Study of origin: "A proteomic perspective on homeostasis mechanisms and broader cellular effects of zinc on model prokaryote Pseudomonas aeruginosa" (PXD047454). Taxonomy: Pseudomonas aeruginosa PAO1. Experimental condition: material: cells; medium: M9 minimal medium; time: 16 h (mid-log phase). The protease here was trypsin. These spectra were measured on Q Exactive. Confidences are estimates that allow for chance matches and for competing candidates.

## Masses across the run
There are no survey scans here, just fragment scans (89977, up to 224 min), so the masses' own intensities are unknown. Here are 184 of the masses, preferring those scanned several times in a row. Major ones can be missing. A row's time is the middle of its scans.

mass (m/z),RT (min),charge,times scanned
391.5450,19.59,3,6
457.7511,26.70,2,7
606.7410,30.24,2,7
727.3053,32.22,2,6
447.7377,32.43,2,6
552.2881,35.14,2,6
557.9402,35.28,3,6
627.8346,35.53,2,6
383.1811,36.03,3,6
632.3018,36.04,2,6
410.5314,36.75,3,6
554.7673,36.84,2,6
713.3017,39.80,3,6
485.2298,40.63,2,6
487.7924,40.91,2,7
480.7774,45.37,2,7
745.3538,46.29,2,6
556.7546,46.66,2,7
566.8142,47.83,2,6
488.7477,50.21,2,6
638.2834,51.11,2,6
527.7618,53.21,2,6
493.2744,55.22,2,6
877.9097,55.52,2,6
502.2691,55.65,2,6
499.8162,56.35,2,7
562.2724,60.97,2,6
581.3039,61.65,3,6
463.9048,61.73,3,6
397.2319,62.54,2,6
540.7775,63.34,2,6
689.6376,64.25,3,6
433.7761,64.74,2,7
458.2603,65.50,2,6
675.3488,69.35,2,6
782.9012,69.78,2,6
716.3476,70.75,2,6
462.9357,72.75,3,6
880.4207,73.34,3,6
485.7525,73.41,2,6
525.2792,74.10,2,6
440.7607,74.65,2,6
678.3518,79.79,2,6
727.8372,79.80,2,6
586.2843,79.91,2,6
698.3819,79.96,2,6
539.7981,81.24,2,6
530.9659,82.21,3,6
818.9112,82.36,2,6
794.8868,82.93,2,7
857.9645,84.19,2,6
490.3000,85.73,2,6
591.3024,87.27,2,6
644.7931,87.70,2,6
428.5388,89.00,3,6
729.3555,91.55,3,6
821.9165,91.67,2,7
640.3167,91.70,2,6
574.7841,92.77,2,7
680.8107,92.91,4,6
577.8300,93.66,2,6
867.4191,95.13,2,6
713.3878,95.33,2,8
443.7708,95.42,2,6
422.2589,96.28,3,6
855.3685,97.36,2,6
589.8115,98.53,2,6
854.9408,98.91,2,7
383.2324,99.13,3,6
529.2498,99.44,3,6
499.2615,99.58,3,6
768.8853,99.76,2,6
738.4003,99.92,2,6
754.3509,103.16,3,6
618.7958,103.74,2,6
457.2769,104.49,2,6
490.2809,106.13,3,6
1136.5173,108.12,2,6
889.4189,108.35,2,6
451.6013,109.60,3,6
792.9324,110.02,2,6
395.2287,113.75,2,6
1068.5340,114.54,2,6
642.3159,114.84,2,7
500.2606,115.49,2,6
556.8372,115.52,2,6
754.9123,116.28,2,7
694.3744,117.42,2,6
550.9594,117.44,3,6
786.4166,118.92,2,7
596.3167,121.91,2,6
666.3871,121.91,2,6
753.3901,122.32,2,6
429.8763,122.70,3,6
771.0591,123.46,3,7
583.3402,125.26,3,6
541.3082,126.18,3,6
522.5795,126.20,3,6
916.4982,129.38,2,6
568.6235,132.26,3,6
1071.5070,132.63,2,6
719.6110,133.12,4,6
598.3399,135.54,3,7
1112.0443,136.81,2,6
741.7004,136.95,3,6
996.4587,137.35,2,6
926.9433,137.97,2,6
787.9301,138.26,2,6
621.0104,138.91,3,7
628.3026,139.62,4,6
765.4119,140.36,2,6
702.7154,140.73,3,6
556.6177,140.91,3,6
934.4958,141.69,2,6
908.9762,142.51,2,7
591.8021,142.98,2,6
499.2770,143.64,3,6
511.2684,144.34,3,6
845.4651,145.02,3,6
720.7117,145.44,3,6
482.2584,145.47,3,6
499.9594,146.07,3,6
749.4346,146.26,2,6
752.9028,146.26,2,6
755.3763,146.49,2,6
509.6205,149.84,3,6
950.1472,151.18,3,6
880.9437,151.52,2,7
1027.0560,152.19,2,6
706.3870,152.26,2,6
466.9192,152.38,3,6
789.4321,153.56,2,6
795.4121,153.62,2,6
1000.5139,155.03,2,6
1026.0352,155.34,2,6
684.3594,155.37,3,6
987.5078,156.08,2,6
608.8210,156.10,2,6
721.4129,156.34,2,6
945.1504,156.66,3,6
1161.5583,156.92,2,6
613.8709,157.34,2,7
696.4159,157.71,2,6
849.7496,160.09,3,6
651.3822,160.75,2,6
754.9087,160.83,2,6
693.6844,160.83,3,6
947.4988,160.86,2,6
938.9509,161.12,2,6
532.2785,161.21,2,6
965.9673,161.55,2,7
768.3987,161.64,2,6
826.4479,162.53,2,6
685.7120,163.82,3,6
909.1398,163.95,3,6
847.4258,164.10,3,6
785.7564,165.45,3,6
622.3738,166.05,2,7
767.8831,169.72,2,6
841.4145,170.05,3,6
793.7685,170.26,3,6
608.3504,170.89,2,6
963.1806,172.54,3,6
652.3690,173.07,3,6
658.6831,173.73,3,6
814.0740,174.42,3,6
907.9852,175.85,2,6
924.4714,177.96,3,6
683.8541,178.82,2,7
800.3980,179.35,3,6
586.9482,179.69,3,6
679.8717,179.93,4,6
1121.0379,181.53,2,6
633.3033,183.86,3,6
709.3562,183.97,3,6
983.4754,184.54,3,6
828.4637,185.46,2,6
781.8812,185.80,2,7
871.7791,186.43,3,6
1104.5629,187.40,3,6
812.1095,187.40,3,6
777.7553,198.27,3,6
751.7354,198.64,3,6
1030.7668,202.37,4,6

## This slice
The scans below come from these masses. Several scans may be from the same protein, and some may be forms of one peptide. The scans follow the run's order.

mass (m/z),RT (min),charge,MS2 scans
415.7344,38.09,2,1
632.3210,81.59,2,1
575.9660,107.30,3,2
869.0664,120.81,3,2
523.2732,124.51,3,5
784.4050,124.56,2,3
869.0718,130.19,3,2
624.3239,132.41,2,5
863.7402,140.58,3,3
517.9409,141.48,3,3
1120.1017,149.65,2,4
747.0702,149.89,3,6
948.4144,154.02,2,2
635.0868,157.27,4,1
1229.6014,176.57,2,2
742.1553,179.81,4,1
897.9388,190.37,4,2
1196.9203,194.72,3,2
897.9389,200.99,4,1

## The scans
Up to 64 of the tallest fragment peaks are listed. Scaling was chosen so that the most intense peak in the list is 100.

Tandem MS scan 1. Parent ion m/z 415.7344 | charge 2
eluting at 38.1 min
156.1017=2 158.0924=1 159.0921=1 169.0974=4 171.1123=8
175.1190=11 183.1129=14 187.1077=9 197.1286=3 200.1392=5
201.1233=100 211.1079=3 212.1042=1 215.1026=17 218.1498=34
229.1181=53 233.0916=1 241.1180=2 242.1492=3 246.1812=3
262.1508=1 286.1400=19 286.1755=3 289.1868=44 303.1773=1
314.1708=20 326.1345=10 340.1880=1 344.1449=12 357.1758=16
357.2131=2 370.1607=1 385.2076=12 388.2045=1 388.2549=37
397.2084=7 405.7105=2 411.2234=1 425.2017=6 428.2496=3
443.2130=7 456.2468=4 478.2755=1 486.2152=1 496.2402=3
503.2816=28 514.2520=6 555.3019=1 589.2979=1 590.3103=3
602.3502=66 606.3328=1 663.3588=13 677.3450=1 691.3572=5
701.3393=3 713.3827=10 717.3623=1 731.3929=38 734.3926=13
Peak identities: 171.11 = int VA | 187.11 = int VD-CO | 200.14 = y2-H2O | 201.12 = a2 | 211.11 = b2-H2O | 215.10 = int VD | 218.15 = y2 | 229.12 = b2 | 242.15 = int VAA | 286.14 = int DVA | 289.19 = y3 | 314.17 = int VDV | 326.13 = int EVD-H2O | 344.14 = int EVD | 357.18 = int DVAA | 385.21 = int VDVA | 388.25 = y4 | 425.20 = b4-H2O | 443.21 = b4 | 503.28 = y5 | 602.35 = y6 | 713.38 = y7-H2O | 731.39 = y7
Top candidate: VEVDVAAK
Certainty: confident
Other possibilities: none

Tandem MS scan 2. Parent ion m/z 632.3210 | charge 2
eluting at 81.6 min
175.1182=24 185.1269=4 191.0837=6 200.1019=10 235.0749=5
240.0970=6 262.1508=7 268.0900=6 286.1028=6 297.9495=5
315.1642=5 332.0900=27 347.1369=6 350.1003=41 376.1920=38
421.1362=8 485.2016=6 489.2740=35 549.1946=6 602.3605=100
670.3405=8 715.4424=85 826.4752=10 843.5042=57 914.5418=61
Peak identities: 175.12 = y1 | 200.10 = int AQ | 235.07 = int SM[+15.9949] | 262.15 = y2 | 286.10 = b3-CH4SO | 315.16 = int INS | 332.09 = b3-H2O | 347.14 = int M[+15.9949]AQ | 350.10 = b3 | 376.19 = y3 | 421.14 = b4 | 489.27 = y4 | 549.19 = b5 | 602.36 = y5 | 715.44 = y6 | 826.48 = y7-NH3 | 843.50 = y7 | 914.54 = y8
Top candidate: DSM[+15.9949]AQILINSR
Certainty: confident
Other possibilities: none

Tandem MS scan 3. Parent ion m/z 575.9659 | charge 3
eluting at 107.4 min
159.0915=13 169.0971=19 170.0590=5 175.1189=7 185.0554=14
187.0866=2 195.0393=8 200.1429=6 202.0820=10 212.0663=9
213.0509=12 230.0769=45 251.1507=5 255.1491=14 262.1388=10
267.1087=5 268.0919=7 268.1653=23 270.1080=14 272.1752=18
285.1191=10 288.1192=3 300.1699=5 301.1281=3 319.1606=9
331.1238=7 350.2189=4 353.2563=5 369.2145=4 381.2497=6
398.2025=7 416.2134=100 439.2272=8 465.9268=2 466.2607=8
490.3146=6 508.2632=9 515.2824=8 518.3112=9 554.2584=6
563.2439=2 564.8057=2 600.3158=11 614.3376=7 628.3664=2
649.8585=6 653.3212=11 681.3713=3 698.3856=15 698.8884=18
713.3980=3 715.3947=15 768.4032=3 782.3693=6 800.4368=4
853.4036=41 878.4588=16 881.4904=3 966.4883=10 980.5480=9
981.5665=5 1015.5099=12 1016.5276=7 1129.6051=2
Peak identities: 169.10 = int PA | 202.08 = a2 | 212.07 = b2-H2O | 213.05 = b2-NH3 | 230.08 = b2 | 251.15 = int IH | 262.14 = y2 | 268.17 = int PAV | 270.11 = int PGD | 301.13 = int HY | 319.16 = y3 | 331.12 = b3 | 350.22 = int VIH | 369.21 = int TPAV | 381.25 = int PAVI | 398.20 = y4-H2O | 416.21 = y4 | 465.93 = y13³⁺ | 508.26 = y9²⁺ | 515.28 = y5 | 518.31 = int PAVIH | 564.81 = y10²⁺ | 614.34 = y11²⁺ | 628.37 = y6 | 649.86 = y12²⁺ | 681.37 = int PAVIHY | 698.39 = y13²⁺ | 698.89 = y13²⁺+i | 715.39 = y7 | 878.46 = y8 | 1015.51 = y9
Top candidate: DNTPAVIHYSIVPGDK
Certainty: possible
Other possibilities: DNTPAVIHYSLVPGDK, possible
The sequence fits with Ile and with Leu.

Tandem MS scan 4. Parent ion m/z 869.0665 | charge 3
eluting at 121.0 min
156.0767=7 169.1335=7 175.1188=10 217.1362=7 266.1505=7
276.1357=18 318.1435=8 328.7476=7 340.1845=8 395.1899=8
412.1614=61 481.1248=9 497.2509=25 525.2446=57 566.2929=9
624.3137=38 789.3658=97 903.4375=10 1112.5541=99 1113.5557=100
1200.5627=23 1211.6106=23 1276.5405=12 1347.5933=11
Peak identities: 175.12 = y1 | 217.14 = a2 | 395.19 = y7²⁺ | 525.24 = y9²⁺ | 789.37 = y7 | 1200.56 = b11
Top candidate: IMDYPTHAASLPVC[+57.0215]M[+15.9949]IPNC[+57.0215]AATR
Certainty: possible
Other possibilities: none

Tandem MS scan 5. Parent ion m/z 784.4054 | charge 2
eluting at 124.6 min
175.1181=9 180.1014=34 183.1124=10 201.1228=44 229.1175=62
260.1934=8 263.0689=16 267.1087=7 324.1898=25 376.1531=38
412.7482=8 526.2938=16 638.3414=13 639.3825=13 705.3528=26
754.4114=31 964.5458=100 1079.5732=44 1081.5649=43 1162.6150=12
Peak identities: 201.12 = a2 | 229.12 = b2 | 260.19 = y2 | 263.07 = int M[+15.9949]D | 267.11 = int HE | 324.19 = b3-H2O | 376.15 = int LM[+15.9949]D | 526.29 = y4 | 639.38 = y5 | 705.35 = int PIDIHE | 754.41 = y6 | 964.55 = y8 | 1079.57 = y9 | 1162.62 = y10-CH4SO
Top candidate: EVLM[+15.9949]DPIDIHELK
Certainty: confident
Other possibilities: none

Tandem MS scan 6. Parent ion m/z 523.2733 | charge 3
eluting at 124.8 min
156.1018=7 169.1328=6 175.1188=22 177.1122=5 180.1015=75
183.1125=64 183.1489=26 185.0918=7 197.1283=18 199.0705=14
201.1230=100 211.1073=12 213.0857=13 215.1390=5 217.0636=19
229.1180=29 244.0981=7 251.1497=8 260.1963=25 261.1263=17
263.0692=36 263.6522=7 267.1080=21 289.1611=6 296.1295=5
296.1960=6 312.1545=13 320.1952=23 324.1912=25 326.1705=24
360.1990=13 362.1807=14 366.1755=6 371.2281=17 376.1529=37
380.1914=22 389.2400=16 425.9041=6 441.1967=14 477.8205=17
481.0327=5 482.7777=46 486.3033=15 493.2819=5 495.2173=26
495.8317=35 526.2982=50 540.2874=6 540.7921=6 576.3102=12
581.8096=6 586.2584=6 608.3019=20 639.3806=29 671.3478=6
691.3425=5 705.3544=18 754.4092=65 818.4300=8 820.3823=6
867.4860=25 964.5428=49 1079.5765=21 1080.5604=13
Same neutral mass as scan 5, in a different charge state and at about the same time. The peaks in common include scan 5's b2, y2, y4, y5, y6, y8 and y9.
Peak identities: 185.09 = int DP-CO | 201.12 = a2 | 211.11 = b2-H2O | 213.09 = int DP | 229.12 = b2 | 251.15 = int IH | 260.20 = y2 | 261.13 = int LM[+15.9949] | 263.07 = int M[+15.9949]D | 263.65 = y4²⁺ | 267.11 = int HE | 320.20 = y5²⁺ | 324.19 = b3-H2O | 326.17 = int DPI | 362.18 = int IHE-H2O | 366.18 = int DIH | 371.23 = y3-H2O | 376.15 = int LM[+15.9949]D | 380.19 = int IHE | 389.24 = y3 | 441.20 = int DPID | 482.78 = y8²⁺ | 495.22 = int DIHE | 526.30 = y4 | 540.29 = y9²⁺ | 540.79 = y9²⁺+i | 576.31 = int PIDIH | 586.26 = b5-H2O | 639.38 = y5 | 705.35 = int PIDIHE | 754.41 = y6 | 867.49 = y7 | 964.54 = y8 | 1079.58 = y9
Top candidate: EVLM[+15.9949]DPIDIHELK
Certainty: confident
Other possibilities: none

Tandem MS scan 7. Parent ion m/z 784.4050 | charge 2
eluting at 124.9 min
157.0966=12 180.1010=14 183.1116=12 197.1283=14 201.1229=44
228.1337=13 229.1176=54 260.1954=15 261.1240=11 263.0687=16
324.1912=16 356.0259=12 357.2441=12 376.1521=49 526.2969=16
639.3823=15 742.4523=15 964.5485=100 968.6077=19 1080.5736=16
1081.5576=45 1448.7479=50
Same precursor as scan 5 and at about the same time. Shared peaks include that scan's b2, y2, y4, y5 and y8.
Peak identities: 201.12 = a2 | 229.12 = b2 | 260.20 = y2 | 261.12 = int LM[+15.9949] | 263.07 = int M[+15.9949]D | 324.19 = b3-H2O | 376.15 = int LM[+15.9949]D | 526.30 = y4 | 639.38 = y5 | 964.55 = y8
Top candidate: EVLM[+15.9949]DPIDIHELK
Certainty: probable
Other possibilities: none

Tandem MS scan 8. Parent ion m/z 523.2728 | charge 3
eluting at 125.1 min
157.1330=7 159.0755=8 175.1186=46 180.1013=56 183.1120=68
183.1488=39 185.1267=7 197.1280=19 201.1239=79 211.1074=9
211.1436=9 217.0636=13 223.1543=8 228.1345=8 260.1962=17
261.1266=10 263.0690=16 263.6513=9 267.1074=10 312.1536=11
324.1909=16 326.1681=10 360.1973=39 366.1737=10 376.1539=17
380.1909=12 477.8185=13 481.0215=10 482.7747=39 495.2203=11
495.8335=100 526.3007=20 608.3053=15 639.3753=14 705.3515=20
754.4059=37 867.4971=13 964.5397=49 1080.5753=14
The same neutral mass as scan 5, at another charge. Shared peaks include that scan's y2, y4, y5, y6 and y8.
Peak identities: 201.12 = a2 | 211.11 = b2-H2O | 260.20 = y2 | 263.65 = y4²⁺ | 324.19 = b3-H2O | 326.17 = int DPI | 366.17 = int DIH | 376.15 = int LM[+15.9949]D | 380.19 = int IHE | 482.77 = y8²⁺ | 495.22 = int DIHE | 526.30 = y4 | 639.38 = y5 | 705.35 = int PIDIHE | 754.41 = y6 | 867.50 = y7 | 964.54 = y8
Top candidate: EVLM[+15.9949]DPIDIHELK
Certainty: confident
Other possibilities: none

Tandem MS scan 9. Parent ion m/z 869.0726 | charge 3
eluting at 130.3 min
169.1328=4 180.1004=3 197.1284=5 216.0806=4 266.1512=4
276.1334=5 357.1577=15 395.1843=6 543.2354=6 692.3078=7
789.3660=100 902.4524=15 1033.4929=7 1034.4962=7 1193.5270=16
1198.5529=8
Peak identities: 197.13 = b2-CH4SO | 357.16 = int PVC[+57.0215] | 395.18 = y7²⁺ | 543.24 = b10-H2O²⁺ | 692.31 = y6 | 789.37 = y7 | 902.45 = y8 | 1033.49 = y9 | 1034.50 = y9+i | 1193.53 = y10 | 1198.55 = b11-H2O
Top candidate: IM[+15.9949]DYPTHAASLPVC[+57.0215]MIPNC[+57.0215]AATR
Certainty: possible
Other possibilities: none

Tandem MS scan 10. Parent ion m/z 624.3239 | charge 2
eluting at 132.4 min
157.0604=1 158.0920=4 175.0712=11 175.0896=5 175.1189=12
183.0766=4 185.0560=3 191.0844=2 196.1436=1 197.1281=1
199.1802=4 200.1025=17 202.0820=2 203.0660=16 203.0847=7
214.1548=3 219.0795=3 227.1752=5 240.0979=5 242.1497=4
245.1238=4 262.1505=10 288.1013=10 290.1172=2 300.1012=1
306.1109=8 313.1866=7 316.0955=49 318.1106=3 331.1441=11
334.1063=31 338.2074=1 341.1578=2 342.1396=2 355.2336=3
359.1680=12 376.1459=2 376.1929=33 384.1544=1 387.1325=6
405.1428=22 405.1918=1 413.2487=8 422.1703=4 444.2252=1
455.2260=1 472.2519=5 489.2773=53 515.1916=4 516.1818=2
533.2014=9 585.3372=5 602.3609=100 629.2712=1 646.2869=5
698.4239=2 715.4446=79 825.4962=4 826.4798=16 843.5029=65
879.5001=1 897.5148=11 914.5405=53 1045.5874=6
Compared with scan 2, this peptide measures about 15.99 Da lighter. Recurring here: that scan's y1, y2, y3, y4, y5, y6, y7 and y8. Moved by the same mass: that scan's b3 to 334.11, b4 to 405.14, b5 to 533.20.
Peak identities: 158.09 = y1-NH3 | 175.07 = a2 | 175.09 = int MA-CO | 175.12 = y1 | 185.06 = b2-H2O | 191.08 = int SM-CO | 199.18 = int IL-CO | 200.10 = int AQ | 202.08 = int NS | 203.07 = b2 | 203.08 = int MA | 214.15 = int QI-CO | 219.08 = int SM | 227.18 = int IL | 242.15 = int QI | 245.12 = y2-NH3 | 262.15 = y2 | 290.12 = int SMA | 306.11 = a3 | 313.19 = int AQI | 316.10 = b3-H2O | 331.14 = int MAQ | 334.11 = b3 | 355.23 = int QIL | 359.17 = y3-NH3 | 376.19 = y3 | 387.13 = b4-H2O | 405.14 = b4 | 413.25 = y7-H2O²⁺ | 444.23 = int MAQI | 472.25 = y4-NH3 | 489.28 = y4 | 515.19 = b5-H2O | 533.20 = b5 | 585.34 = y5-NH3 | 602.36 = y5 | 646.29 = b6 | 698.42 = y6-NH3 | 715.44 = y6 | 825.50 = y7-H2O | 826.48 = y7-NH3 | 843.50 = y7 | 897.51 = y8-NH3 | 914.54 = y8 | 1045.59 = y9
Top candidate: DSMAQILINSR
Certainty: confident
Other possibilities: none

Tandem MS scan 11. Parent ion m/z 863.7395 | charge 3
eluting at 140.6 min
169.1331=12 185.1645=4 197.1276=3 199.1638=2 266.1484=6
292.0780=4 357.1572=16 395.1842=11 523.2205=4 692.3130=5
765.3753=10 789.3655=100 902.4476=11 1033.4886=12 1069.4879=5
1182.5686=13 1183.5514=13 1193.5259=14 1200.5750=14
Peak identities: 169.13 = int PV-CO | 197.13 = int PV | 292.08 = int C[+57.0215]M | 357.16 = int PVC[+57.0215] | 395.18 = y7²⁺ | 523.22 = b4 | 692.31 = y6 | 789.37 = y7 | 902.45 = y8 | 1033.49 = y9 | 1182.57 = b11-H2O | 1193.53 = y10 | 1200.58 = b11
Top candidate: IMDYPTHAASLPVC[+57.0215]MIPNC[+57.0215]AATR
Certainty: probable
Other possibilities: none

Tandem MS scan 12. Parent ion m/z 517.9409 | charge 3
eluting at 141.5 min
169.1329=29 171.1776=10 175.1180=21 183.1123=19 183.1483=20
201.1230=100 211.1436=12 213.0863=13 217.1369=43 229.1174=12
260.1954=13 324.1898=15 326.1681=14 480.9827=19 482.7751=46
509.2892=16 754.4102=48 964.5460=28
Against scan 7, the neutral mass is about 15.99 Da lighter. The peaks in common include scan 7's b2, y2 and y8.
Peak identities: 183.15 = int PI-CO | 201.12 = a2 | 211.14 = int PI | 213.09 = int DP | 229.12 = b2 | 260.20 = y2 | 324.19 = b3-H2O | 326.17 = int DPI | 482.78 = y8²⁺ | 754.41 = y6 | 964.55 = y8
Top candidate: EVLMDPIDIHELK
Certainty: probable
Other possibilities: none

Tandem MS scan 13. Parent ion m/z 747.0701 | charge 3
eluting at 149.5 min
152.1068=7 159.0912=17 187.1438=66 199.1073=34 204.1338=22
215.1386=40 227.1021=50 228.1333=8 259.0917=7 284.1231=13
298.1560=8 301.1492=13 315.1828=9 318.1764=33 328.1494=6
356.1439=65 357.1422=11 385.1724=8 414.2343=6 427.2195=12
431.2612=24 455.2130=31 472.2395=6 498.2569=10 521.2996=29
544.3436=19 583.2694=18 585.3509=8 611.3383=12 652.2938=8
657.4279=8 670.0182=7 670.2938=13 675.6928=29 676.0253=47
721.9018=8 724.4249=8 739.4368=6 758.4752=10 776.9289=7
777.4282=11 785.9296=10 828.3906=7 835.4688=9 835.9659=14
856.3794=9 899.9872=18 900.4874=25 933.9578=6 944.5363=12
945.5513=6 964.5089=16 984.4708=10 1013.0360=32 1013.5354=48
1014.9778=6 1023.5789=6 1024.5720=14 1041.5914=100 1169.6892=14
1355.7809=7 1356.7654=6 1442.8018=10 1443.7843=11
Peak identities: 159.09 = Imm-W | 187.14 = a2 | 199.11 = int TP | 204.13 = y2 | 215.14 = b2 | 227.10 = int PE | 228.13 = int VQ | 259.09 = int EE | 284.12 = int PGE | 301.15 = y3-NH3 | 315.18 = int WK | 318.18 = y3 | 328.15 = int TPE | 356.14 = int PEE | 385.17 = int PGET | 414.23 = y4-NH3 | 431.26 = y4 | 455.21 = int PEEV | 498.26 = int PGETL | 521.30 = y10²⁺ | 544.34 = y5 | 583.27 = int PEEVQ | 585.35 = y11²⁺ | 611.34 = int PGETLL | 657.43 = y6 | 675.69 = y18³⁺ | 676.03 = y18³⁺+i | 721.90 = y13²⁺ | 758.48 = y7 | 776.93 = y14-H2O²⁺ | 777.43 = y14-H2O²⁺+i | 785.93 = y14²⁺ | 835.47 = y15²⁺ | 835.97 = y15²⁺+i | 899.99 = y16²⁺ | 900.49 = y16²⁺+i | 944.54 = y9 | 964.51 = y17²⁺ | 1013.04 = y18²⁺ | 1013.54 = y18²⁺+i | 1023.58 = y10-H2O | 1024.57 = y10-NH3 | 1041.59 = y10 | 1169.69 = y11 | 1442.80 = y13
Top candidate: ITPEEVQSWKPGETLLLNGK
Certainty: confident
Other possibilities: none

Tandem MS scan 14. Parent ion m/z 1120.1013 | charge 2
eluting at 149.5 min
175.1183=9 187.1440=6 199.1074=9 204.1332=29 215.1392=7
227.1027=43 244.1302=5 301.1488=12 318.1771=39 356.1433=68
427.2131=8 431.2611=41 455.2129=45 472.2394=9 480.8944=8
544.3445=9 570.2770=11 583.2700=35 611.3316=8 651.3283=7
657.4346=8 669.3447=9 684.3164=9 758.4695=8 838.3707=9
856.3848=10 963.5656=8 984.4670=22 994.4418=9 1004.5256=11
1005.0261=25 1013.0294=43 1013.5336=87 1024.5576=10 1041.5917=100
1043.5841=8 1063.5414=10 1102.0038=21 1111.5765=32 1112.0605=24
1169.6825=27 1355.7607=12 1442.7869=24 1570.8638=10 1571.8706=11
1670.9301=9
The same neutral mass as scan 13, at another charge and at about the same time. Shared peaks include scan 13's y4, y5, y6, y7, y10, y11, y13 and y18²⁺.
Peak identities: 187.14 = a2 | 199.11 = int TP | 204.13 = y2 | 215.14 = b2 | 227.10 = int PE | 301.15 = y3-NH3 | 318.18 = y3 | 356.14 = int PEE | 431.26 = y4 | 455.21 = int PEEV | 544.34 = y5 | 570.28 = b5 | 583.27 = int PEEVQ | 651.33 = b6-H2O | 657.43 = y6 | 669.34 = b6 | 758.47 = y7 | 1004.53 = y18-NH3²⁺ | 1005.03 = y18-NH3²⁺+i | 1013.03 = y18²⁺ | 1013.53 = y18²⁺+i | 1024.56 = y10-NH3 | 1041.59 = y10 | 1063.54 = y19²⁺ | 1111.58 = precursor-NH3²⁺ | 1169.68 = y11 | 1355.76 = y12 | 1442.79 = y13 | 1570.86 = y14 | 1571.87 = y14+i
Top candidate: ITPEEVQSWKPGETLLLNGK
Certainty: confident
Other possibilities: none

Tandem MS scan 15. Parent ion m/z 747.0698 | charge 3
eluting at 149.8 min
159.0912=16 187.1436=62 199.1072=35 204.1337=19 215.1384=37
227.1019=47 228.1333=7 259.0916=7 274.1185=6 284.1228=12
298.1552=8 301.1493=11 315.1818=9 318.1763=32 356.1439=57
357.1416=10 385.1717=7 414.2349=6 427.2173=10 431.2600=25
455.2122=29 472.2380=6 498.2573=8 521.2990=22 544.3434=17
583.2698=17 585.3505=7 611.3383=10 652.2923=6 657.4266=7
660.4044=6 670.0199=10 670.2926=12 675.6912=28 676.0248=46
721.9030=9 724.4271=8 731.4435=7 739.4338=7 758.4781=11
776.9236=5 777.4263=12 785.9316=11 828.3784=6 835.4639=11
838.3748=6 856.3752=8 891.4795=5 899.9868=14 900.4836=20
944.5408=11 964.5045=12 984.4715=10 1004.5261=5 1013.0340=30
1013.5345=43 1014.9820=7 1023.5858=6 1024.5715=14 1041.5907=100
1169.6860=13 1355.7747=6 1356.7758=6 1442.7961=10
Same neutral mass as scan 14, in a different charge state and at about the same time. Shared peaks include scan 14's y5, y6, y7, y10, y11, y12, y13 and y18²⁺.
Peak identities: 159.09 = Imm-W | 187.14 = a2 | 199.11 = int TP | 204.13 = y2 | 215.14 = b2 | 227.10 = int PE | 228.13 = int VQ | 259.09 = int EE | 274.12 = int SW | 284.12 = int PGE | 301.15 = y3-NH3 | 315.18 = int WK | 318.18 = y3 | 356.14 = int PEE | 385.17 = int PGET | 414.23 = y4-NH3 | 431.26 = y4 | 455.21 = int PEEV | 498.26 = int PGETL | 521.30 = y10²⁺ | 544.34 = y5 | 583.27 = int PEEVQ | 585.35 = y11²⁺ | 611.34 = int PGETLL | 657.43 = y6 | 675.69 = y18³⁺ | 676.02 = y18³⁺+i | 721.90 = y13²⁺ | 758.48 = y7 | 776.92 = y14-H2O²⁺ | 785.93 = y14²⁺ | 835.46 = y15²⁺ | 891.48 = y16-NH3²⁺ | 899.99 = y16²⁺ | 900.48 = y16²⁺+i | 944.54 = y9 | 964.50 = y17²⁺ | 1004.53 = y18-NH3²⁺ | 1013.03 = y18²⁺ | 1013.53 = y18²⁺+i | 1023.59 = y10-H2O | 1024.57 = y10-NH3 | 1041.59 = y10 | 1169.69 = y11 | 1355.77 = y12 | 1356.78 = y12+i | 1442.80 = y13
Top candidate: ITPEEVQSWKPGETLLLNGK
Certainty: confident
Other possibilities: none

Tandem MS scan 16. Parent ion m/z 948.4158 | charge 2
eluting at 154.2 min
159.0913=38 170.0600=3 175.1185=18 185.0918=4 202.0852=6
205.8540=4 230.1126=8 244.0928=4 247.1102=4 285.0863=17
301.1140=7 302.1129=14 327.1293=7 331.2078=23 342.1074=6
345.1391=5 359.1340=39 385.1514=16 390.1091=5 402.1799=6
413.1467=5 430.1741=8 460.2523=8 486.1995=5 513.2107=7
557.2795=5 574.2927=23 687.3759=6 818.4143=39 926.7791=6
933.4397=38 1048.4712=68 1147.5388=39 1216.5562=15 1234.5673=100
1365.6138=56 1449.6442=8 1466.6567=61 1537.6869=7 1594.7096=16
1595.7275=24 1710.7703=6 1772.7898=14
Peak identities: 159.09 = Imm-W | 175.12 = y1 | 230.11 = int GAT | 244.09 = int NE | 301.11 = int NEG | 302.11 = b2 | 331.21 = y3 | 345.14 = int DGAT | 359.13 = b3 | 430.17 = b4 | 460.25 = y4 | 513.21 = b5-H2O | 574.29 = y5 | 687.38 = y6 | 818.41 = y7 | 933.44 = y8 | 1048.47 = y9 | 1147.54 = y10 | 1216.56 = y11-H2O | 1234.57 = y11 | 1365.61 = y12 | 1449.64 = y13-NH3 | 1466.66 = y13 | 1537.69 = y14 | 1594.71 = y15
Top candidate: WDGATMSVDDMINEGVR
Certainty: confident
Other possibilities: none

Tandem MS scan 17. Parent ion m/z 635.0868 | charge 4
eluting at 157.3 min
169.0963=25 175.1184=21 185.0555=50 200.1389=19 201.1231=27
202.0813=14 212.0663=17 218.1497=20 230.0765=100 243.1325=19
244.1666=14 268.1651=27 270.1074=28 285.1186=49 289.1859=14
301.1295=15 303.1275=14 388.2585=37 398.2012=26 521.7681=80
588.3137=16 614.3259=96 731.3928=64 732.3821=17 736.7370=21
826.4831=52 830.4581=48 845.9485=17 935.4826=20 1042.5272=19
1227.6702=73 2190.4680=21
Peak identities: 169.10 = int PA | 200.14 = y2-H2O | 201.12 = y2-NH3 | 202.08 = a2 | 212.07 = b2-H2O | 218.15 = y2 | 230.08 = b2 | 268.17 = int PAV | 270.11 = int PGD | 289.19 = y3 | 301.13 = int HY | 303.13 = a3 | 388.26 = y4 | 398.20 = int PGDK | 614.33 = y12²⁺ | 731.39 = y7 | 830.46 = y8 | 1227.67 = y12
Top candidate: DNTPAVIHYSIVPGDKVEVDVAAK
Certainty: possible
Other possibilities: DNTPAVIHYSLVPGDKVEVDVAAK, possible
The sequence fits with Ile and with Leu.

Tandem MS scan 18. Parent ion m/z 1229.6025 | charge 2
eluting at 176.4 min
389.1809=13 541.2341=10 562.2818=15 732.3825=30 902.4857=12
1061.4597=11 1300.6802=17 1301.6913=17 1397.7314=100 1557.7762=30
Peak identities: 562.28 = y6 | 732.38 = y8 | 902.49 = y10 | 1300.68 = y14 | 1301.69 = y14+i | 1397.73 = y15 | 1557.78 = y16
Top candidate: TVPTMGAGWC[+57.0215]PPGMLGIGIGGTAEK
Certainty: probable
Other possibilities: none

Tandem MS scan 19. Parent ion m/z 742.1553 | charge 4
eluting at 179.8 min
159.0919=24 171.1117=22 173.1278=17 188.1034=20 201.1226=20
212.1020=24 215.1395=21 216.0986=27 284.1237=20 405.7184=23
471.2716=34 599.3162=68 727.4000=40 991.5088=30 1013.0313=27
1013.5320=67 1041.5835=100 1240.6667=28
Peak identities: 159.09 = Imm-W | 188.10 = int QS-CO | 215.14 = int IT | 216.10 = int QS | 284.12 = int PGE | 471.27 = b8²⁺ | 599.32 = b5 | 727.40 = b6 | 1013.03 = y18²⁺ | 1041.58 = y10
Top candidate: RVDLDKITPEEVQSWKPGETLLLNGK
Certainty: possible
Other possibilities: none

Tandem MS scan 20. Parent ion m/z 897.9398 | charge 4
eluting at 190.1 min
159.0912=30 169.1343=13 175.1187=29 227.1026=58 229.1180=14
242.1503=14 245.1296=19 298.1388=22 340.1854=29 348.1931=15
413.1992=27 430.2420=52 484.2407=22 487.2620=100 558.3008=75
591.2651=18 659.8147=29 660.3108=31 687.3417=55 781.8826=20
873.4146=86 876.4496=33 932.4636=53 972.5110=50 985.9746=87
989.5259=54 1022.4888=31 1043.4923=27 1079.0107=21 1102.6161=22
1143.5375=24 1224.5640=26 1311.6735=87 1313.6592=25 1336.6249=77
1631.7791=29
Peak identities: 159.09 = Imm-W | 175.12 = y1 | 227.10 = int PE | 229.12 = int LD | 298.14 = int PAE | 340.19 = int PEI | 430.24 = y4 | 484.24 = int PSLDA | 487.26 = y5 | 558.30 = y6 | 659.81 = b13²⁺ | 660.31 = b13²⁺+i | 687.34 = y7 | 873.41 = y8 | 1022.49 = b20²⁺ | 1311.67 = y12 | 1631.78 = b16
Top candidate: HAHFVLDGSGPAELEAPSLDAYPEIVWEAGPSAR
Certainty: probable
Other possibilities: none

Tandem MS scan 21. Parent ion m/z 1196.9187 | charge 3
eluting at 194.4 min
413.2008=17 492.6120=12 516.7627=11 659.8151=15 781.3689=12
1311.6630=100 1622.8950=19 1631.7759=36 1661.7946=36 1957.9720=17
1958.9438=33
Same neutral mass as scan 20, in a different charge state, but 4 min later. Shared peaks include scan 20's b13²⁺, b16 and y12.
Peak identities: 413.20 = int PSLD | 659.82 = b13²⁺ | 1311.66 = y12 | 1631.78 = b16 | 1957.97 = y18
Top candidate: HAHFVLDGSGPAELEAPSLDAYPEIVWEAGPSAR
Certainty: possible
Other possibilities: none

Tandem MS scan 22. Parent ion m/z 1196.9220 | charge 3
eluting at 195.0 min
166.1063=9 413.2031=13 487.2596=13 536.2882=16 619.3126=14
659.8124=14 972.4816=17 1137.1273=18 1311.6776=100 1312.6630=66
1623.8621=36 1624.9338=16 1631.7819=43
Same neutral mass as scan 20, at another charge, but 5 min later. Recurring here: that scan's b13²⁺, b16, y5 and y12.
Peak identities: 413.20 = int PSLD | 487.26 = y5 | 659.81 = b13²⁺ | 972.48 = y9 | 1311.68 = y12 | 1631.78 = b16
Top candidate: HAHFVLDGSGPAELEAPSLDAYPEIVWEAGPSAR
Certainty: possible
Other possibilities: none

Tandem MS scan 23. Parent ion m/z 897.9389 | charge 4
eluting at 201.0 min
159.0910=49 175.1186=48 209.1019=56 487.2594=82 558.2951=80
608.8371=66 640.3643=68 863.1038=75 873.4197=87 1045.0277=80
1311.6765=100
The same precursor as scan 20, but 11 min later. The peaks in common include scan 20's y1, y5, y6, y8 and y12.
Peak identities: 159.09 = Imm-W | 175.12 = y1 | 209.10 = b2 | 487.26 = y5 | 558.30 = y6 | 873.42 = y8 | 1311.68 = y12
Top candidate: HAHFVLDGSGPAELEAPSLDAYPEIVWEAGPSAR
Certainty: possible
Other possibilities: none

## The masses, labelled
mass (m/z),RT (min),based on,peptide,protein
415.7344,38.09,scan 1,VEVDVAAK,Fumarate hydratase class I (Q9HW68)
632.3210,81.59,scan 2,DSM[+15.9949]AQILINSR,Fumarate hydratase class I (Q9HW68)
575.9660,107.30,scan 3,DNTPAVIHYSIVPGDK (I or L uncertain),Fumarate hydratase class I (Q9HW68)
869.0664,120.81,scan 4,IMDYPTHAASLPVC[+57.0215]M[+15.9949]IPNC[+57.0215]AATR (uncertain),"Fumarate hydratase class I (Q9HW68), if the peptide is right"
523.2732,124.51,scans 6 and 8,EVLM[+15.9949]DPIDIHELK,Fumarate hydratase class I (Q9HW68)
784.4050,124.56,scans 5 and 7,EVLM[+15.9949]DPIDIHELK,Fumarate hydratase class I (Q9HW68)
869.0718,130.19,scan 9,IM[+15.9949]DYPTHAASLPVC[+57.0215]MIPNC[+57.0215]AATR (uncertain),"Fumarate hydratase class I (Q9HW68), if the peptide is right"
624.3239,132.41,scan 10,DSMAQILINSR,Fumarate hydratase class I (Q9HW68)
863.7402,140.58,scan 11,IMDYPTHAASLPVC[+57.0215]MIPNC[+57.0215]AATR,Fumarate hydratase class I (Q9HW68)
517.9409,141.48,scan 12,EVLMDPIDIHELK,Fumarate hydratase class I (Q9HW68)
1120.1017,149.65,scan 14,ITPEEVQSWKPGETLLLNGK,Fumarate hydratase class I (Q9HW68)
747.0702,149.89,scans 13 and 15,ITPEEVQSWKPGETLLLNGK,Fumarate hydratase class I (Q9HW68)
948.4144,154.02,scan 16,WDGATMSVDDMINEGVR,Fumarate hydratase class I (Q9HW68)
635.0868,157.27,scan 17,DNTPAVIHYSIVPGDKVEVDVAAK (I or L uncertain),Fumarate hydratase class I (Q9HW68)
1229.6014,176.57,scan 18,TVPTMGAGWC[+57.0215]PPGMLGIGIGGTAEK,Fumarate hydratase class I (Q9HW68)
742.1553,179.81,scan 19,RVDLDKITPEEVQSWKPGETLLLNGK (uncertain),"Fumarate hydratase class I (Q9HW68), if the peptide is right"
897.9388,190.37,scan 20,HAHFVLDGSGPAELEAPSLDAYPEIVWEAGPSAR,Fumarate hydratase class I (Q9HW68)
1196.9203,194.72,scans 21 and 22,HAHFVLDGSGPAELEAPSLDAYPEIVWEAGPSAR (uncertain),"Fumarate hydratase class I (Q9HW68), if the peptide is right"
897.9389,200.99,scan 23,HAHFVLDGSGPAELEAPSLDAYPEIVWEAGPSAR (uncertain),"Fumarate hydratase class I (Q9HW68), if the peptide is right"

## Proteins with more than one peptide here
- Scans 1, 2, 3, 5, 6, 7, 8, 10, 11, 12, 13, 14, 15, 16, 17, 18 and 20: 10 peptides of Fumarate hydratase class I (PA4333, Q9HW68). These scans cover residues 46-56, 84-100, 127-150, 176-200, 207-219, 259-315 and 322-341 of its 507 residues. Scans 4, 9, 19, 21, 22 and 23 may belong here too.